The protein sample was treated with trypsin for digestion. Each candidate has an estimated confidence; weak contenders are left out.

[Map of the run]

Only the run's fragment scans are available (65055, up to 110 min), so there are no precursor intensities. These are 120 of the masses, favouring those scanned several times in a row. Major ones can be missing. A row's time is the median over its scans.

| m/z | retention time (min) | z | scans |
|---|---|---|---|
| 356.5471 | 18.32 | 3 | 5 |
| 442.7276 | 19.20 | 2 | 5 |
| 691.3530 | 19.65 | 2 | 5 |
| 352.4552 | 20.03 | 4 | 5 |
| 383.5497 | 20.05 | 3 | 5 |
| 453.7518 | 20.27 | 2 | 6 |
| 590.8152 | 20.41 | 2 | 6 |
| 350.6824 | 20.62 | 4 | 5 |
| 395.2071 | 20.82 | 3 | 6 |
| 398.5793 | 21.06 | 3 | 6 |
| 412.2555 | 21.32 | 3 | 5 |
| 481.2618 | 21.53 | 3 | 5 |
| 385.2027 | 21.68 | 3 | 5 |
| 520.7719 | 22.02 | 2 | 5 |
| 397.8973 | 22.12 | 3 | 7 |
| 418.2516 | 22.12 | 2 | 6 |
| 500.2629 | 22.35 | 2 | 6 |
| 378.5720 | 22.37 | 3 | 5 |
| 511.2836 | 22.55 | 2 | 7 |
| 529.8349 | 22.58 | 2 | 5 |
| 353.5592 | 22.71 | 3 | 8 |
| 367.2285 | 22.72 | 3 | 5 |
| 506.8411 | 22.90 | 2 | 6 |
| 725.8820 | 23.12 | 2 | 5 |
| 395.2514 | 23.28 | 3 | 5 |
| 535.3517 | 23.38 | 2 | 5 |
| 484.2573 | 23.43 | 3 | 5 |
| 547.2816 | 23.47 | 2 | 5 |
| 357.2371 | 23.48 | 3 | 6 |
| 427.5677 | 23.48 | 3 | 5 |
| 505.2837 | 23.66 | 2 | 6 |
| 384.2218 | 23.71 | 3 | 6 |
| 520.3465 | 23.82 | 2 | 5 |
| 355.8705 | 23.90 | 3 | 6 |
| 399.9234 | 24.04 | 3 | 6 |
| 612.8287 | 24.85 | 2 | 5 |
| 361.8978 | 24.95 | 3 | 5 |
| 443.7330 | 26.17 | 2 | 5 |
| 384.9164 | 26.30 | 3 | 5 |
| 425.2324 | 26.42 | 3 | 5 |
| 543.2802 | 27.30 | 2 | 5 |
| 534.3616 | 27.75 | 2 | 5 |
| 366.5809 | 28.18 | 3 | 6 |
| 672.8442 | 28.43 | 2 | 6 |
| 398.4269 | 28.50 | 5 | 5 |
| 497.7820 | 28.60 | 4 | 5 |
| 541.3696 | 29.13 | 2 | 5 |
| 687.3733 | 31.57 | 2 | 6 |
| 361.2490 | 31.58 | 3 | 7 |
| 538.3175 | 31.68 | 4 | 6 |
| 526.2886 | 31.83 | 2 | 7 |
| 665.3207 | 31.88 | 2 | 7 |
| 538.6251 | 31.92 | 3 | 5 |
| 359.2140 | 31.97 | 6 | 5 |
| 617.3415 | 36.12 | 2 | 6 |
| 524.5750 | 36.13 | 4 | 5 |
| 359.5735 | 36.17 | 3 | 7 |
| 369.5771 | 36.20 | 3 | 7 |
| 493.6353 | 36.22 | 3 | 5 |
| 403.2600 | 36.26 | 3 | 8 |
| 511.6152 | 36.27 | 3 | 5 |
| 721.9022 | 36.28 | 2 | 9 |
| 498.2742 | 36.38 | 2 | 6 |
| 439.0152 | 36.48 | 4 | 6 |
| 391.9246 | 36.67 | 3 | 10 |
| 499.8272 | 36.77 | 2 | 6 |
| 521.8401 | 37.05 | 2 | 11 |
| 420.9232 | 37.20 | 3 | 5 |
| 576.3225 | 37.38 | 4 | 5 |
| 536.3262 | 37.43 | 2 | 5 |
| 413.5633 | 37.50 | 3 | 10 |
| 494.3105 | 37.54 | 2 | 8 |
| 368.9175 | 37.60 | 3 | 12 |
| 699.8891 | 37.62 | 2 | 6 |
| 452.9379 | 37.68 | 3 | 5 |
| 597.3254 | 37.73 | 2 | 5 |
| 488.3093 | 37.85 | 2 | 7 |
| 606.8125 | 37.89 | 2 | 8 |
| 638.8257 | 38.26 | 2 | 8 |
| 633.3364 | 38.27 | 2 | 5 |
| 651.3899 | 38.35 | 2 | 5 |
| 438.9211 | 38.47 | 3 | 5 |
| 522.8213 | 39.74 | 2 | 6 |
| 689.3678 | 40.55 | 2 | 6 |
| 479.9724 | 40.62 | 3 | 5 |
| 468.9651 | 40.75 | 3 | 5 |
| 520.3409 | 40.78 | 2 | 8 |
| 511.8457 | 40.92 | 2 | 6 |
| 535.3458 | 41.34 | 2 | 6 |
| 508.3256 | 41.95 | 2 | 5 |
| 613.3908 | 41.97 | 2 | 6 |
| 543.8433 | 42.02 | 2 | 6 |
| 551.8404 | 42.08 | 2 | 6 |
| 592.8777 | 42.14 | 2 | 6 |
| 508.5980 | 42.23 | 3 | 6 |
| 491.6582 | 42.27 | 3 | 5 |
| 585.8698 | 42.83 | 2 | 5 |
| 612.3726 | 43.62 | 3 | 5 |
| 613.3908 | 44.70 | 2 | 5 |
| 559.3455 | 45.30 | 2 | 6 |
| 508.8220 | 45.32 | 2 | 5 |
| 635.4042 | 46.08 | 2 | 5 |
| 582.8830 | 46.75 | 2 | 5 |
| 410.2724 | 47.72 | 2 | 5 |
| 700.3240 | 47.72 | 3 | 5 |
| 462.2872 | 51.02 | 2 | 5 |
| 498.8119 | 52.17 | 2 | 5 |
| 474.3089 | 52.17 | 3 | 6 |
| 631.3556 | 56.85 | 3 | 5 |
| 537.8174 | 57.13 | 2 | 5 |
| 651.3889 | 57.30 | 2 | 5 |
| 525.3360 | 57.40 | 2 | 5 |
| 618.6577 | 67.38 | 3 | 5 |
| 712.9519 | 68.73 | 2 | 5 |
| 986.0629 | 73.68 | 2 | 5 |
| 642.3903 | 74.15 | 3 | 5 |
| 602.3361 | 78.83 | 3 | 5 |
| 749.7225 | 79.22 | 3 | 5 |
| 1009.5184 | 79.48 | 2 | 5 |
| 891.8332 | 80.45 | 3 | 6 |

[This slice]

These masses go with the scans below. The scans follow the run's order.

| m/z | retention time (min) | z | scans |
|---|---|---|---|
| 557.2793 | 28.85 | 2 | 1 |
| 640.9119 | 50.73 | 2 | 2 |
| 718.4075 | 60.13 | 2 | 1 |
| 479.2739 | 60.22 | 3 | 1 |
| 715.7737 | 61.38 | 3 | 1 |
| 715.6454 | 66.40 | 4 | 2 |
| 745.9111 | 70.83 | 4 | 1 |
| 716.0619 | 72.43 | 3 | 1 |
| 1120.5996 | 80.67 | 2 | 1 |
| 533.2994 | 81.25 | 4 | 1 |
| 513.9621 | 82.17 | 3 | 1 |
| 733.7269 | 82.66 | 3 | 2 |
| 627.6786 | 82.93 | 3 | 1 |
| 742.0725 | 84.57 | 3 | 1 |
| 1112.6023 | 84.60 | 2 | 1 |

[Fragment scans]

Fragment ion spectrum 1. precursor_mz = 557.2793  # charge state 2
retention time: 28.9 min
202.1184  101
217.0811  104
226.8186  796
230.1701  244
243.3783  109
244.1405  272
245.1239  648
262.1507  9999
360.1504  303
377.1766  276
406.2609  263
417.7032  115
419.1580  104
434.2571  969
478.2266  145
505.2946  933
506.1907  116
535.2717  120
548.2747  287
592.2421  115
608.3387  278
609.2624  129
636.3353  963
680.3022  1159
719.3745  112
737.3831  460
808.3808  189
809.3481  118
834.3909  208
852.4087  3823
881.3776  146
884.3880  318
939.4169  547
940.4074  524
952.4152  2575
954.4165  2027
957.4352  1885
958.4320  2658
Best candidate: [+304.2071]-EAMTDSR
Chance of being right: 0.99
Competing matches: n/a
Annotated peaks:
- internal TD, 217.0811
- y2-H2O, 244.1405
- y2-NH3, 245.1239
- y2, 262.1507
- y3-NH3, 360.1504
- y3, 377.1766
- a1, 406.2609
- internal AMTD, 419.1580
- b1, 434.2571
- y4, 478.2266
- b2, 505.2946
- precursor-H2O 2+, 548.2747
- y5-NH3, 592.2421
- a3, 608.3387
- y5, 609.2624
- b3, 636.3353
- y6, 680.3022
- b4-H2O, 719.3745
- b4, 737.3831
- b5-H2O, 834.3909
- b5, 852.4087

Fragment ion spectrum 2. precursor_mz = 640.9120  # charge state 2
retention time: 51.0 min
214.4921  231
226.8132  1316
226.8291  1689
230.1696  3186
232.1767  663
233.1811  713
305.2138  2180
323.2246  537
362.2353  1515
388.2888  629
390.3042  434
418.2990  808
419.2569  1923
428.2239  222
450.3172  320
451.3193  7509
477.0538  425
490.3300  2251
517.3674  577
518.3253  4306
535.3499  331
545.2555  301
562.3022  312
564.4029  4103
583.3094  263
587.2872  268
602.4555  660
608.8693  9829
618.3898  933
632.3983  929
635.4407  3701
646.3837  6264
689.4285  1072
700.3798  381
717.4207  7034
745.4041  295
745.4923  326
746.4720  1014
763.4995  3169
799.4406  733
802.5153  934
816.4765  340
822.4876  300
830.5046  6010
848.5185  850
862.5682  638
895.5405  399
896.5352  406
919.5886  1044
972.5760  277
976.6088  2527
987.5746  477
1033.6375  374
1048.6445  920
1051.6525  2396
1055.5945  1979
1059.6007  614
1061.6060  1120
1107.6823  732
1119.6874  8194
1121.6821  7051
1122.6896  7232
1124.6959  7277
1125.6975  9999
Best candidate: [+304.2071]-GGVQALK[+304.2071]
Chance of being right: 0.99
Competing matches: n/a
Annotated peaks:
- whole tag, 305.2138
- b1, 362.2353
- b2, 419.2569
- y1, 451.3193
- a3, 490.3300
- b3, 518.3253
- y2, 564.4029
- a4, 618.3898
- precursor-NH3 2+, 632.3983
- y3, 635.4407
- b4, 646.3837
- a5, 689.4285
- b5, 717.4207
- y4-H2O, 745.4923
- y4-NH3, 746.4720
- y4, 763.4995
- a6, 802.5153
- b6, 830.5046
- y5, 862.5682
- y6, 919.5886

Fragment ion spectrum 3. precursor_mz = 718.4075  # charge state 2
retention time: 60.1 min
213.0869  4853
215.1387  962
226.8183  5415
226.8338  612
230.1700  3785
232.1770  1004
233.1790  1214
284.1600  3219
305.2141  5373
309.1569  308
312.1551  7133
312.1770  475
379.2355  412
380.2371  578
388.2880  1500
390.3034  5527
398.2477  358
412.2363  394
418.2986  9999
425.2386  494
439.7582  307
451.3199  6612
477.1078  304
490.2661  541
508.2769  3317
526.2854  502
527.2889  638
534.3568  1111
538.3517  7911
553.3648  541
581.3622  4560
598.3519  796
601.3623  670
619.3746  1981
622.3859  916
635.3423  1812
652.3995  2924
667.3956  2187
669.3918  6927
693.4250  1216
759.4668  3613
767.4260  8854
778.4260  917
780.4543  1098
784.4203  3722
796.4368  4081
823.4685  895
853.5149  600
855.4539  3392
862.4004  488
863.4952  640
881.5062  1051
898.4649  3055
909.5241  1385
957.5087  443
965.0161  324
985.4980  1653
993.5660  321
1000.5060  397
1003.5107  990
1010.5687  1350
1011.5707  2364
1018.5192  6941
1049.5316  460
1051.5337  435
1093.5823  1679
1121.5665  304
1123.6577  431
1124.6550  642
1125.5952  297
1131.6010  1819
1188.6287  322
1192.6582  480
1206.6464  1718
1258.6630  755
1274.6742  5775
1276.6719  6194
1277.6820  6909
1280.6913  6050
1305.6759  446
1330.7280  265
Best candidate: [+304.2071]-IYADMSK[+304.2071]
Chance of being right: 0.99
Competing matches: n/a
Annotated peaks:
- whole tag, 305.2141
- a1, 390.3034
- b1, 418.2986
- y1, 451.3199
- y2, 538.3517
- a2, 553.3648
- b2, 581.3622
- b3, 652.3995
- y3, 669.3918
- b4, 767.4260
- y4, 784.4203
- y5, 855.4539
- b5, 898.4649
- a6, 957.5087
- b6, 985.4980
- y6-H2O, 1000.5060
- y6, 1018.5192

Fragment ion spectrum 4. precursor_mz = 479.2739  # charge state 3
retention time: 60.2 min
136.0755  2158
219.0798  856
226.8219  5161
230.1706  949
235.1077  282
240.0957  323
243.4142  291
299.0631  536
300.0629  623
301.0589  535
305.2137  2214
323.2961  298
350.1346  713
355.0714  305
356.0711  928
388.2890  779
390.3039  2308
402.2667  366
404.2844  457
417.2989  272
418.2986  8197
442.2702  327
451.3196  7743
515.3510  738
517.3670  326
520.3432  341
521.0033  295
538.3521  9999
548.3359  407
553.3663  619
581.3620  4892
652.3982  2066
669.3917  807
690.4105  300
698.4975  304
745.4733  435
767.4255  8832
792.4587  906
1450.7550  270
Same neutral mass as scan 3, in a different charge state and at about the same time. Recurring here: that scan's b1, b2, b3, b4, y1, y2 and y3.
Best candidate: [+304.2071]-IYADMSK[+304.2071]
Chance of being right: 0.99
Competing matches: n/a
Annotated peaks:
- immonium Y, 136.0755
- internal MS, 219.0798
- internal YA, 235.1077
- whole tag, 305.2137
- internal YAD, 350.1346
- a1, 390.3039
- b1, 418.2986
- y1, 451.3196
- y2-H2O, 520.3432
- y2, 538.3521
- a2, 553.3663
- b2, 581.3620
- b3, 652.3982
- y3, 669.3917
- b4, 767.4255

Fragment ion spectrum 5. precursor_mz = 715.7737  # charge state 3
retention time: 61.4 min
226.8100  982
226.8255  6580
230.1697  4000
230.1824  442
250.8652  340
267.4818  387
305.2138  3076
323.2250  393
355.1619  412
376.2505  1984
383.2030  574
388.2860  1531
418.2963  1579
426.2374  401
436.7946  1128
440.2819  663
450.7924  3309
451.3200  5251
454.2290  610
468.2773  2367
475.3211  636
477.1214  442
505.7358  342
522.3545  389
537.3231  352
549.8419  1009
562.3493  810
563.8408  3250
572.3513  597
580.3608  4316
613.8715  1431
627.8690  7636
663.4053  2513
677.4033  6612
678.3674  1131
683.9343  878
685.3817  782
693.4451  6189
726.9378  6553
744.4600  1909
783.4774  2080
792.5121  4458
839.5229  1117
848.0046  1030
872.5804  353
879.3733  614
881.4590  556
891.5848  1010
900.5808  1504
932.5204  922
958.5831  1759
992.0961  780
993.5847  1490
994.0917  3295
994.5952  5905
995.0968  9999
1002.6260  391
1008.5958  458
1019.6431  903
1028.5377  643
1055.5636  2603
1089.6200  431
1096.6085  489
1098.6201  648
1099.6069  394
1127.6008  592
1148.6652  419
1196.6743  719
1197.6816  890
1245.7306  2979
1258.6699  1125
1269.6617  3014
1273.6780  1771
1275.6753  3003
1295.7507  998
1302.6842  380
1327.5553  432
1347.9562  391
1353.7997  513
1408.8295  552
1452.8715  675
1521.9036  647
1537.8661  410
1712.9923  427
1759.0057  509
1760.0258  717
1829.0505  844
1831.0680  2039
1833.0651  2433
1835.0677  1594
Best candidate: [+304.2071]-YK[+304.2071]PEQVVIEK[+304.2071]
Chance of being right: 0.99
Competing matches: n/a
Annotated peaks:
- whole tag, 305.2138
- internal PEQ, 355.1619
- a1, 440.2819
- b2 2+, 450.7924
- y1, 451.3200
- internal PEQV, 454.2290
- b1, 468.2773
- y2-H2O, 562.3493
- b4 2+, 563.8408
- y2, 580.3608
- b5 2+, 627.8690
- b6 2+, 677.4033
- y3, 693.4451
- b7 2+, 726.9378
- b8 2+, 783.4774
- y4, 792.5121
- y9 2+, 839.5229
- b9 2+, 848.0046
- a2, 872.5804
- y5, 891.5848
- b2, 900.5808
- y6, 1019.6431
- y8, 1245.7306
- b6, 1353.7997
- b7, 1452.8715

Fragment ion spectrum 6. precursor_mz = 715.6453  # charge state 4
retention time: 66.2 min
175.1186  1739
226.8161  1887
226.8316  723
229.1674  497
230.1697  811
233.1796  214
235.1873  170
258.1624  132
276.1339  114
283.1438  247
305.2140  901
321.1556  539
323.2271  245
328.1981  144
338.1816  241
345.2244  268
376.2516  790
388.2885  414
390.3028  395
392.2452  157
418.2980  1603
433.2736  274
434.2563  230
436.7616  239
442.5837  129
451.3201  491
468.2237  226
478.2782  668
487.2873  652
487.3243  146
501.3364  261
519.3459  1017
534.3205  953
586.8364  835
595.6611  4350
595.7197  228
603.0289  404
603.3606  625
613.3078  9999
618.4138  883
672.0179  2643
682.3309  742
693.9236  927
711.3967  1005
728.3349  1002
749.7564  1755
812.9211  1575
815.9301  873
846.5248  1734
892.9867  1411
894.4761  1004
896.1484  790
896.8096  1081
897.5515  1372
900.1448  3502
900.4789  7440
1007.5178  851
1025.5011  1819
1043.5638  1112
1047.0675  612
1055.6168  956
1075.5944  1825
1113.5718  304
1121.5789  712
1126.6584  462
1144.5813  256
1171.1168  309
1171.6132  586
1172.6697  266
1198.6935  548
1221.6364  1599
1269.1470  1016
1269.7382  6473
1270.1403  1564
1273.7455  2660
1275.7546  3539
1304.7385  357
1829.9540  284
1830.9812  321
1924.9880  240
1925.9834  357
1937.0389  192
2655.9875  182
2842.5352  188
Best candidate: [+304.2071]-ITVLDNDGNRK[+304.2071]PISN[+0.9840]GAFYR
Chance of being right: 0.99
Competing matches: n/a
Annotated peaks:
- y1, 175.1186
- internal GAF, 276.1339
- whole tag, 305.2140
- y2-NH3, 321.1556
- y2, 338.1816
- a1, 390.3028
- b1, 418.2980
- y3-NH3, 468.2237
- b2-H2O, 501.3364
- b2, 519.3459
- y13 3+, 595.6611
- y5, 613.3078
- b3, 618.4138
- y15 3+, 672.0179
- y6, 728.3349
- b15 3+, 749.7564
- b5, 846.5248
- y13 2+, 892.9867
- y15 2+, 1007.5178
- y9, 1025.5011
- b7, 1075.5944
- y17 2+, 1121.5789
- y18 2+, 1171.1168
- y18 2+ iso1, 1171.6132
- y19 2+, 1221.6364

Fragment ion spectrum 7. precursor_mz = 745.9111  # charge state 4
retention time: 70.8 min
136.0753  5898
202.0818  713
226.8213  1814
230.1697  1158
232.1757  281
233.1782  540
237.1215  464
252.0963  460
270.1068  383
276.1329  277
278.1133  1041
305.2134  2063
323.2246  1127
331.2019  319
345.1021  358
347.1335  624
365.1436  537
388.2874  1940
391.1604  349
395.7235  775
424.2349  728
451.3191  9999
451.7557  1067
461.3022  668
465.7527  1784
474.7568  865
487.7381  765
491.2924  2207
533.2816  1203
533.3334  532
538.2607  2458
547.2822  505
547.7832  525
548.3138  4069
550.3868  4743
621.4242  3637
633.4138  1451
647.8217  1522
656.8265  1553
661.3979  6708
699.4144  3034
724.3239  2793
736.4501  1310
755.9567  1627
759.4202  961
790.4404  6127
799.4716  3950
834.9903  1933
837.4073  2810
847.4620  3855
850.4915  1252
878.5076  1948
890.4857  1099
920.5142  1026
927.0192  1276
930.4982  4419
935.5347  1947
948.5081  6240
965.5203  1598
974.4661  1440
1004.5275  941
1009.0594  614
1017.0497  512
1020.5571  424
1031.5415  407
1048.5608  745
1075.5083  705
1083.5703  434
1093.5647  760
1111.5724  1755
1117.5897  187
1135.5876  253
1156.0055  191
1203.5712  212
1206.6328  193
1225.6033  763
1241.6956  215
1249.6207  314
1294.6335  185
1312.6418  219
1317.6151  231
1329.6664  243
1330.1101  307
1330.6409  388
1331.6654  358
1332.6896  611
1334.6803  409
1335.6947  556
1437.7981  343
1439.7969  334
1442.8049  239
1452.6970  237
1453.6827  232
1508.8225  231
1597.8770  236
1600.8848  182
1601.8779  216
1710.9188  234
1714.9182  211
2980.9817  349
Best candidate: [+304.2071]-WGLEGTYNSASLK[+304.2071]DNDAVK[+304.2071]
Chance of being right: 0.99
Competing matches: n/a
Annotated peaks:
- immonium Y, 136.0753
- internal NS, 202.0818
- internal YN, 278.1133
- whole tag, 305.2134
- internal DND, 345.1021
- internal YNS-H2O, 347.1335
- internal YNS, 365.1436
- y1, 451.3191
- b1, 491.2924
- b2, 548.3138
- y2, 550.3868
- y3, 621.4242
- b3, 661.3979
- y7 2+, 699.4144
- y4, 736.4501
- y8 2+, 755.9567
- b4, 790.4404
- y9 2+, 799.4716
- y10 2+, 834.9903
- b5, 847.4620
- y5, 850.4915
- y11 2+, 878.5076
- a6, 920.5142
- y12-NH3 2+, 927.0192
- b6-H2O, 930.4982
- y12 2+, 935.5347
- b6, 948.5081
- y6, 965.5203
- y13 2+, 1017.0497
- a7, 1083.5703
- b7-H2O, 1093.5647
- b7, 1111.5724
- b8, 1225.6033
- b9-H2O, 1294.6335
- b9, 1312.6418
- b11-H2O, 1452.6970
- b11-NH3, 1453.6827

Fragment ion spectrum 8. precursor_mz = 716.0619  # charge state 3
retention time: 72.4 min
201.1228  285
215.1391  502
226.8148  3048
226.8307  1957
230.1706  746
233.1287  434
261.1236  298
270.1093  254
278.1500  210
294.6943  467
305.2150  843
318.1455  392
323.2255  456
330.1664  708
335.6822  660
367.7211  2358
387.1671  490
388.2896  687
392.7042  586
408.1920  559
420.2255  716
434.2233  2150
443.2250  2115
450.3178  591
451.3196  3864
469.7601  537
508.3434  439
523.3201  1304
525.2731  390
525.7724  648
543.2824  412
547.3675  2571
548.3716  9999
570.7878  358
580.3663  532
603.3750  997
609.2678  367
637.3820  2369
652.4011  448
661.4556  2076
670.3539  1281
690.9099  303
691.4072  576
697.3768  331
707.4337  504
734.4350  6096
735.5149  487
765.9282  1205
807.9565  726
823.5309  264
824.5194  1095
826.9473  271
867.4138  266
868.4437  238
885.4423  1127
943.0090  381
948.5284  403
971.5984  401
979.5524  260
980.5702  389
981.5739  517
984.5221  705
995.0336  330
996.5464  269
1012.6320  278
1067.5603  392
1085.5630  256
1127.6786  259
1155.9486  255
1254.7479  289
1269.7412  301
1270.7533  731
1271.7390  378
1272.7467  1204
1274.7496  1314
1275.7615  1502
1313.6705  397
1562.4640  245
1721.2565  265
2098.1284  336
Best candidate: [+304.2071]-FAM[+15.9949]NTVTLDVPGEK[+304.2071]
Chance of being right: 0.99
Competing matches: n/a
Annotated peaks:
- whole tag, 305.2150
- internal TLD, 330.1664
- y4 2+, 367.7211
- y1, 451.3196
- b2, 523.3201
- y2, 580.3663
- y3, 637.3820
- b3, 670.3539
- y4, 734.4350
- b5, 885.4423
- y6, 948.5284
- b6, 984.5221
- b7-H2O, 1067.5603
- b7, 1085.5630
- b9, 1313.6705

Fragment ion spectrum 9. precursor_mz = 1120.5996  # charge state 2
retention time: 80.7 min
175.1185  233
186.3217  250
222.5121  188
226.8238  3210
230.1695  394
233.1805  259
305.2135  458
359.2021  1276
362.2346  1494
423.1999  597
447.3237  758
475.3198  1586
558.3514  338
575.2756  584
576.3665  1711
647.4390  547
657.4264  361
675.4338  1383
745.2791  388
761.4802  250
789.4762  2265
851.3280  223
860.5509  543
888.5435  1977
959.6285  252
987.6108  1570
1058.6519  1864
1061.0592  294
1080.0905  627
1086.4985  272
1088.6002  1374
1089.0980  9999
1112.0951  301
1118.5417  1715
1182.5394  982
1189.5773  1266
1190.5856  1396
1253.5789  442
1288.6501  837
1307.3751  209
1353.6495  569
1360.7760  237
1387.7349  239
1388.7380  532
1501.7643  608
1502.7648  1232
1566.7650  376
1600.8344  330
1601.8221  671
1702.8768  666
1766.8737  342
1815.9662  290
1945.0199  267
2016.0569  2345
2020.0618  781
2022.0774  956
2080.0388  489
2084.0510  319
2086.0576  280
Best candidate: [+304.2071]-GITVNVVAPGFIETDM[+15.9949]TR
Chance of being right: 0.99
Competing matches: n/a
Annotated peaks:
- y1, 175.1185
- whole tag, 305.2135
- y3-CH4SO, 359.2021
- b1, 362.2346
- y3, 423.1999
- a2, 447.3237
- b2, 475.3198
- b3-H2O, 558.3514
- y5-CH4SO, 575.2756
- b3, 576.3665
- a4, 647.4390
- b4-H2O, 657.4264
- b4, 675.4338
- a5, 761.4802
- b5, 789.4762
- a6, 860.5509
- b6, 888.5435
- b7, 987.6108
- b8, 1058.6519
- precursor-CH4SO 2+, 1088.6002
- y10-CH4SO, 1118.5417
- y10, 1182.5394
- y11-CH4SO, 1189.5773
- y11-CH4SO iso1, 1190.5856
- y11, 1253.5789
- y12-CH4SO, 1288.6501
- y14-CH4SO, 1501.7643
- y15-CH4SO, 1600.8344

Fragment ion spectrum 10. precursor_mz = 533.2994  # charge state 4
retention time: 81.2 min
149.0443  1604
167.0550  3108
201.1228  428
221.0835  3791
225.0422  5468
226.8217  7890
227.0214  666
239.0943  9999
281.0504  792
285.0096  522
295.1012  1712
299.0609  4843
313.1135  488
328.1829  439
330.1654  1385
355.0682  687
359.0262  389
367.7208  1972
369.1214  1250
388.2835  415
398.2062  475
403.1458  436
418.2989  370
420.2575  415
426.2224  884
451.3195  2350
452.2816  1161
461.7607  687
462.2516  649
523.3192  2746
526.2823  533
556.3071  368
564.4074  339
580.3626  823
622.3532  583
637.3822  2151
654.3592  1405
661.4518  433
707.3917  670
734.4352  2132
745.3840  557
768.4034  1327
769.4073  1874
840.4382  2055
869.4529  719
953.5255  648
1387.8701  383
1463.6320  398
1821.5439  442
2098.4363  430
Relative to scan 8, this peptide measures about 16.00 Da lighter. The peaks in common include that scan's b2, y1, y2, y3, y4 and y4 2+. Shifted by that mass: scan 8's b3 to 654.3592, b5 to 869.4529.
Best candidate: [+304.2071]-FAMNTVTLDVPGEK[+304.2071]
Chance of being right: 0.99
Competing matches: n/a
Annotated peaks:
- internal TLD, 330.1654
- y4 2+, 367.7208
- y1, 451.3195
- b1, 452.2816
- b2, 523.3192
- y2, 580.3626
- y3, 637.3822
- b3, 654.3592
- y4, 734.4352
- b4, 768.4034
- b5, 869.4529

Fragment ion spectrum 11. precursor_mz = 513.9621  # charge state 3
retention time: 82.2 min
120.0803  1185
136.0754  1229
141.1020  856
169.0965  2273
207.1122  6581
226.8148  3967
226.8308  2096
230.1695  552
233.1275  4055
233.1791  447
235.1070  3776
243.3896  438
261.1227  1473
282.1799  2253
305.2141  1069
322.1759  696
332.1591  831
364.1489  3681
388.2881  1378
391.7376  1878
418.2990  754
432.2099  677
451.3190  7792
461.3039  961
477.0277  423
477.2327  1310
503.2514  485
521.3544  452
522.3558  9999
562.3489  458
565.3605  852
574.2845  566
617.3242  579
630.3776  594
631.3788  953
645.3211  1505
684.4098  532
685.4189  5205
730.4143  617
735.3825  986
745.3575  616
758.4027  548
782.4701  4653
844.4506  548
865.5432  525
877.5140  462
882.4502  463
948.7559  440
Best candidate: SFELPALPYAK[+304.2071]
Chance of being right: 0.99
Competing matches: n/a
Annotated peaks:
- immonium F, 120.0803
- immonium Y, 136.0754
- internal PA-CO, 141.1020
- internal PA, 169.0965
- a2, 207.1122
- internal PY-CO, 233.1275
- b2, 235.1070
- internal PY, 261.1227
- internal LPA, 282.1799
- whole tag, 305.2141
- internal PYA, 332.1591
- b3, 364.1489
- y4 2+, 391.7376
- y1, 451.3190
- b4, 477.2327
- y2, 522.3558
- b5, 574.2845
- a6, 617.3242
- b6, 645.3211
- y3, 685.4189
- a7, 730.4143
- b7, 758.4027
- y4, 782.4701

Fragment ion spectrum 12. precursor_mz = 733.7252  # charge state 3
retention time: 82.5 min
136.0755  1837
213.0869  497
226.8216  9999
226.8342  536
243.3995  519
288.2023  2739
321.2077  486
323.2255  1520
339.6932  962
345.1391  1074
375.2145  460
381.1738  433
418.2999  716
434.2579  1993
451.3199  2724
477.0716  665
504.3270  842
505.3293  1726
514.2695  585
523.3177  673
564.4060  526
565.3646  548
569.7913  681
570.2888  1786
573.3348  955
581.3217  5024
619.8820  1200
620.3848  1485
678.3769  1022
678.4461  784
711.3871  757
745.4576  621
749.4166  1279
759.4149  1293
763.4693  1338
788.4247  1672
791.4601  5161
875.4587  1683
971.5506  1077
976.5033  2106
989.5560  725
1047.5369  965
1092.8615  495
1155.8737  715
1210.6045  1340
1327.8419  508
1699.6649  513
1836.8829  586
Best candidate: [+304.2071]-EFPLPTYATSGSAGLDLR
Chance of being right: 0.99
Competing matches: n/a
Annotated peaks:
- immonium Y, 136.0755
- y2, 288.2023
- b1, 434.2579
- y5, 573.3348
- b2, 581.3217
- b3, 678.3769
- a4, 763.4693
- y8, 788.4247
- b4, 791.4601
- y9, 875.4587
- b6-H2O, 971.5506
- y10, 976.5033
- b6, 989.5560
- y11, 1047.5369
- y12, 1210.6045

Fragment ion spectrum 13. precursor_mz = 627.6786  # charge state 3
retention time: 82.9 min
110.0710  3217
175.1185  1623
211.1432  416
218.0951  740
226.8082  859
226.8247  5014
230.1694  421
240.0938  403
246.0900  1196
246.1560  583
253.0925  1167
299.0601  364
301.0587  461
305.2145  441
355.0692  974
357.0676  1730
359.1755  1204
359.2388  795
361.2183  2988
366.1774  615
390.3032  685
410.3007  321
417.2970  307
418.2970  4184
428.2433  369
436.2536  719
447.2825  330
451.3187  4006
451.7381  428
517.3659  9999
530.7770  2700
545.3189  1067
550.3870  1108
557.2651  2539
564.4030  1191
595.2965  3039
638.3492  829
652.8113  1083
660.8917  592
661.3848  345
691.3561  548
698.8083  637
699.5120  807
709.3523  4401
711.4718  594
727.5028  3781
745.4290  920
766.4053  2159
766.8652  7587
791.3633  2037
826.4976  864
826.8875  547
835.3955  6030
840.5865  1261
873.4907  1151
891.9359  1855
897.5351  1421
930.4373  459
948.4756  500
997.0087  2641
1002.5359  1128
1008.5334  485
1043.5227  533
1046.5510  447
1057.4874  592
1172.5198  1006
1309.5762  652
Best candidate: [+304.2071]-MTTQIEQSIWLAR
Chance of being right: 0.90
Competing matches: n/a
Annotated peaks:
- y1, 175.1185
- y2, 246.1560
- whole tag, 305.2145
- y3, 359.2388
- y7-H2O 2+, 428.2433
- b1, 436.2536
- y4, 545.3189
- b3, 638.3492
- y6, 745.4290
- b4, 766.4053
- y7, 873.4907
- y8, 1002.5359
- b6, 1008.5334

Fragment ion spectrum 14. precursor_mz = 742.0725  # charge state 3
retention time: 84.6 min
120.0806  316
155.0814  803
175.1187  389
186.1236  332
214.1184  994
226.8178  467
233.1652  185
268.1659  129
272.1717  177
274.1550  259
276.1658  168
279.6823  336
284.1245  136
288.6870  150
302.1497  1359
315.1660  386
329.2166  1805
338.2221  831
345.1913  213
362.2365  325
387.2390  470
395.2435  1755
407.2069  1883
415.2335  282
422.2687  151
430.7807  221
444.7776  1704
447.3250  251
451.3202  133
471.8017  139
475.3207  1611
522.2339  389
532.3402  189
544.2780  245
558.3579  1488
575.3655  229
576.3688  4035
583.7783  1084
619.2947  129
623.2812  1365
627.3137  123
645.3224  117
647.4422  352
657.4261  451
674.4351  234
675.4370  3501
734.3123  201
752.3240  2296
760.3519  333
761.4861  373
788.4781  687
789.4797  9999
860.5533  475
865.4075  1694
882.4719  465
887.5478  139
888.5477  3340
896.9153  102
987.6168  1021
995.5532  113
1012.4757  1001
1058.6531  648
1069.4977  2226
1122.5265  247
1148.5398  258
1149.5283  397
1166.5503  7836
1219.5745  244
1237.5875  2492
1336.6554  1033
Against scan 9, the neutral mass is about 15.99 Da lighter. The peaks in common include scan 9's b2, b3, b4, b5, b6, b7, b8 and y1. Shifted by that mass: scan 9's y3 to 407.2069, y10 to 1166.5503, y11 to 1237.5875.
Best candidate: [+304.2071]-GITVNVVAPGFIETDMTR
Chance of being right: 0.99
Competing matches: n/a
Annotated peaks:
- immonium F, 120.0806
- internal PG, 155.0814
- y1, 175.1187
- internal VN-CO, 186.1236
- internal VN, 214.1184
- internal VAP, 268.1659
- y2, 276.1658
- internal PGF, 302.1497
- internal TVN, 315.1660
- b1, 362.2365
- y3, 407.2069
- internal PGFI, 415.2335
- a2, 447.3250
- b2, 475.3207
- y4, 522.2339
- internal PGFIE, 544.2780
- b3-H2O, 558.3579
- b3, 576.3688
- y10 2+, 583.7783
- y11 2+, 619.2947
- y5, 623.2812
- internal PGFIET, 645.3224
- a4, 647.4422
- b4-H2O, 657.4261
- b4, 675.4370
- y6-H2O, 734.3123
- y6, 752.3240
- a5, 761.4861
- b5, 789.4797
- a6, 860.5533
- y7, 865.4075
- b6, 888.5477
- b7, 987.6168
- y8, 1012.4757
- b8, 1058.6531
- y9, 1069.4977
- y10-H2O, 1148.5398
- y10-NH3, 1149.5283
- y10, 1166.5503
- y11-H2O, 1219.5745
- y11, 1237.5875
- y12, 1336.6554

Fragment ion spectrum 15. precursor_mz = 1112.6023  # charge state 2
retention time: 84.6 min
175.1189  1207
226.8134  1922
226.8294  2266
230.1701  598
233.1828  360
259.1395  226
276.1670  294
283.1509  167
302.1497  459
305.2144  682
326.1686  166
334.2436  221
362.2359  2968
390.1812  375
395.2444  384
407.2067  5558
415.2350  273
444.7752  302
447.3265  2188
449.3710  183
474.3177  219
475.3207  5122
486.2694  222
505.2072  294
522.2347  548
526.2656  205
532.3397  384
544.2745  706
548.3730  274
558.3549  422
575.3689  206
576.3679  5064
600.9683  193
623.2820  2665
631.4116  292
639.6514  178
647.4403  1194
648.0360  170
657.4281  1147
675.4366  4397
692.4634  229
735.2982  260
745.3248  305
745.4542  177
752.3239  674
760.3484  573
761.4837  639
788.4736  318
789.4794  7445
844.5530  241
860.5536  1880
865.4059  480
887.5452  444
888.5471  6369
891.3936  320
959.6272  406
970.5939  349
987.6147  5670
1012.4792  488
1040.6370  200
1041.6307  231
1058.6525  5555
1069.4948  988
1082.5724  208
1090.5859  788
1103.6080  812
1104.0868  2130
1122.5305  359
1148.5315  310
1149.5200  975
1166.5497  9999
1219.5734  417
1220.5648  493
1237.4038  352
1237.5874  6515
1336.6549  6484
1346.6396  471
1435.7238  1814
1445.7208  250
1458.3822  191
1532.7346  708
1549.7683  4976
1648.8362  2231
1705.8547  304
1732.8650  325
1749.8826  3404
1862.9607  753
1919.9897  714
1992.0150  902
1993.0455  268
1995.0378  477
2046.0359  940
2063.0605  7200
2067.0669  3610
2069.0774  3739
Same neutral mass as scan 14, at another charge and at about the same time. Shared peaks include that scan's y5, y6, y7, y8, y9, y10, y11 and y12.
Best candidate: [+304.2071]-GITVNVVAPGFIETDMTR
Chance of being right: 0.99
Competing matches: n/a
Annotated peaks:
- y1, 175.1189
- y2-NH3, 259.1395
- y2, 276.1670
- internal PGF, 302.1497
- whole tag, 305.2144
- a1, 334.2436
- b1, 362.2359
- y3-NH3, 390.1812
- y3, 407.2067
- internal PGFI, 415.2350
- a2, 447.3265
- b2, 475.3207
- y4-NH3, 505.2072
- y4, 522.2347
- internal PGFIE, 544.2745
- a3, 548.3730
- b3-H2O, 558.3549
- b3, 576.3679
- y5, 623.2820
- a4, 647.4403
- b4-H2O, 657.4281
- b4, 675.4366
- y6-NH3, 735.2982
- y6, 752.3239
- a5, 761.4837
- b5, 789.4794
- a6, 860.5536
- y7, 865.4059
- b6, 888.5471
- a7, 959.6272
- b7-NH3, 970.5939
- b7, 987.6147
- y8, 1012.4792
- b8-H2O, 1040.6370
- b8-NH3, 1041.6307
- b8, 1058.6525
- y9, 1069.4948
- precursor-NH3 2+, 1104.0868
- y10-H2O, 1148.5315
- y10-NH3, 1149.5200
- y10, 1166.5497
- y11-H2O, 1219.5734
- y11-NH3, 1220.5648
- y11, 1237.5874
- y12, 1336.6549
- y13, 1435.7238
- y14-NH3, 1532.7346
- y14, 1549.7683
- y15, 1648.8362
- y16-NH3, 1732.8650
- y16, 1749.8826
- y17, 1862.9607

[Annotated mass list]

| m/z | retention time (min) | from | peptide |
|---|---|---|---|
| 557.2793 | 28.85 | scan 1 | [+304.2071]-EAMTDSR |
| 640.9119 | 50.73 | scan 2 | [+304.2071]-GGVQALK[+304.2071] |
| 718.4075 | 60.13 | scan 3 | [+304.2071]-IYADMSK[+304.2071] |
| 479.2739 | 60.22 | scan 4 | [+304.2071]-IYADMSK[+304.2071] |
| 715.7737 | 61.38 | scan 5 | [+304.2071]-YK[+304.2071]PEQVVIEK[+304.2071] |
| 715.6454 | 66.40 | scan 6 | [+304.2071]-ITVLDNDGNRK[+304.2071]PISN[+0.9840]GAFYR |
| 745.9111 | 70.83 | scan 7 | [+304.2071]-WGLEGTYNSASLK[+304.2071]DNDAVK[+304.2071] |
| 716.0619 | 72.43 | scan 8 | [+304.2071]-FAM[+15.9949]NTVTLDVPGEK[+304.2071] |
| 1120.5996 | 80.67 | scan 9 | [+304.2071]-GITVNVVAPGFIETDM[+15.9949]TR |
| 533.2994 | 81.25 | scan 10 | [+304.2071]-FAMNTVTLDVPGEK[+304.2071] |
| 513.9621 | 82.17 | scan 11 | SFELPALPYAK[+304.2071] |
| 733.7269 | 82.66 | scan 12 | [+304.2071]-EFPLPTYATSGSAGLDLR |
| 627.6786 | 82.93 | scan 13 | [+304.2071]-MTTQIEQSIWLAR |
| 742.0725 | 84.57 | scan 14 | [+304.2071]-GITVNVVAPGFIETDMTR |
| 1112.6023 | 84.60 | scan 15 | [+304.2071]-GITVNVVAPGFIETDMTR |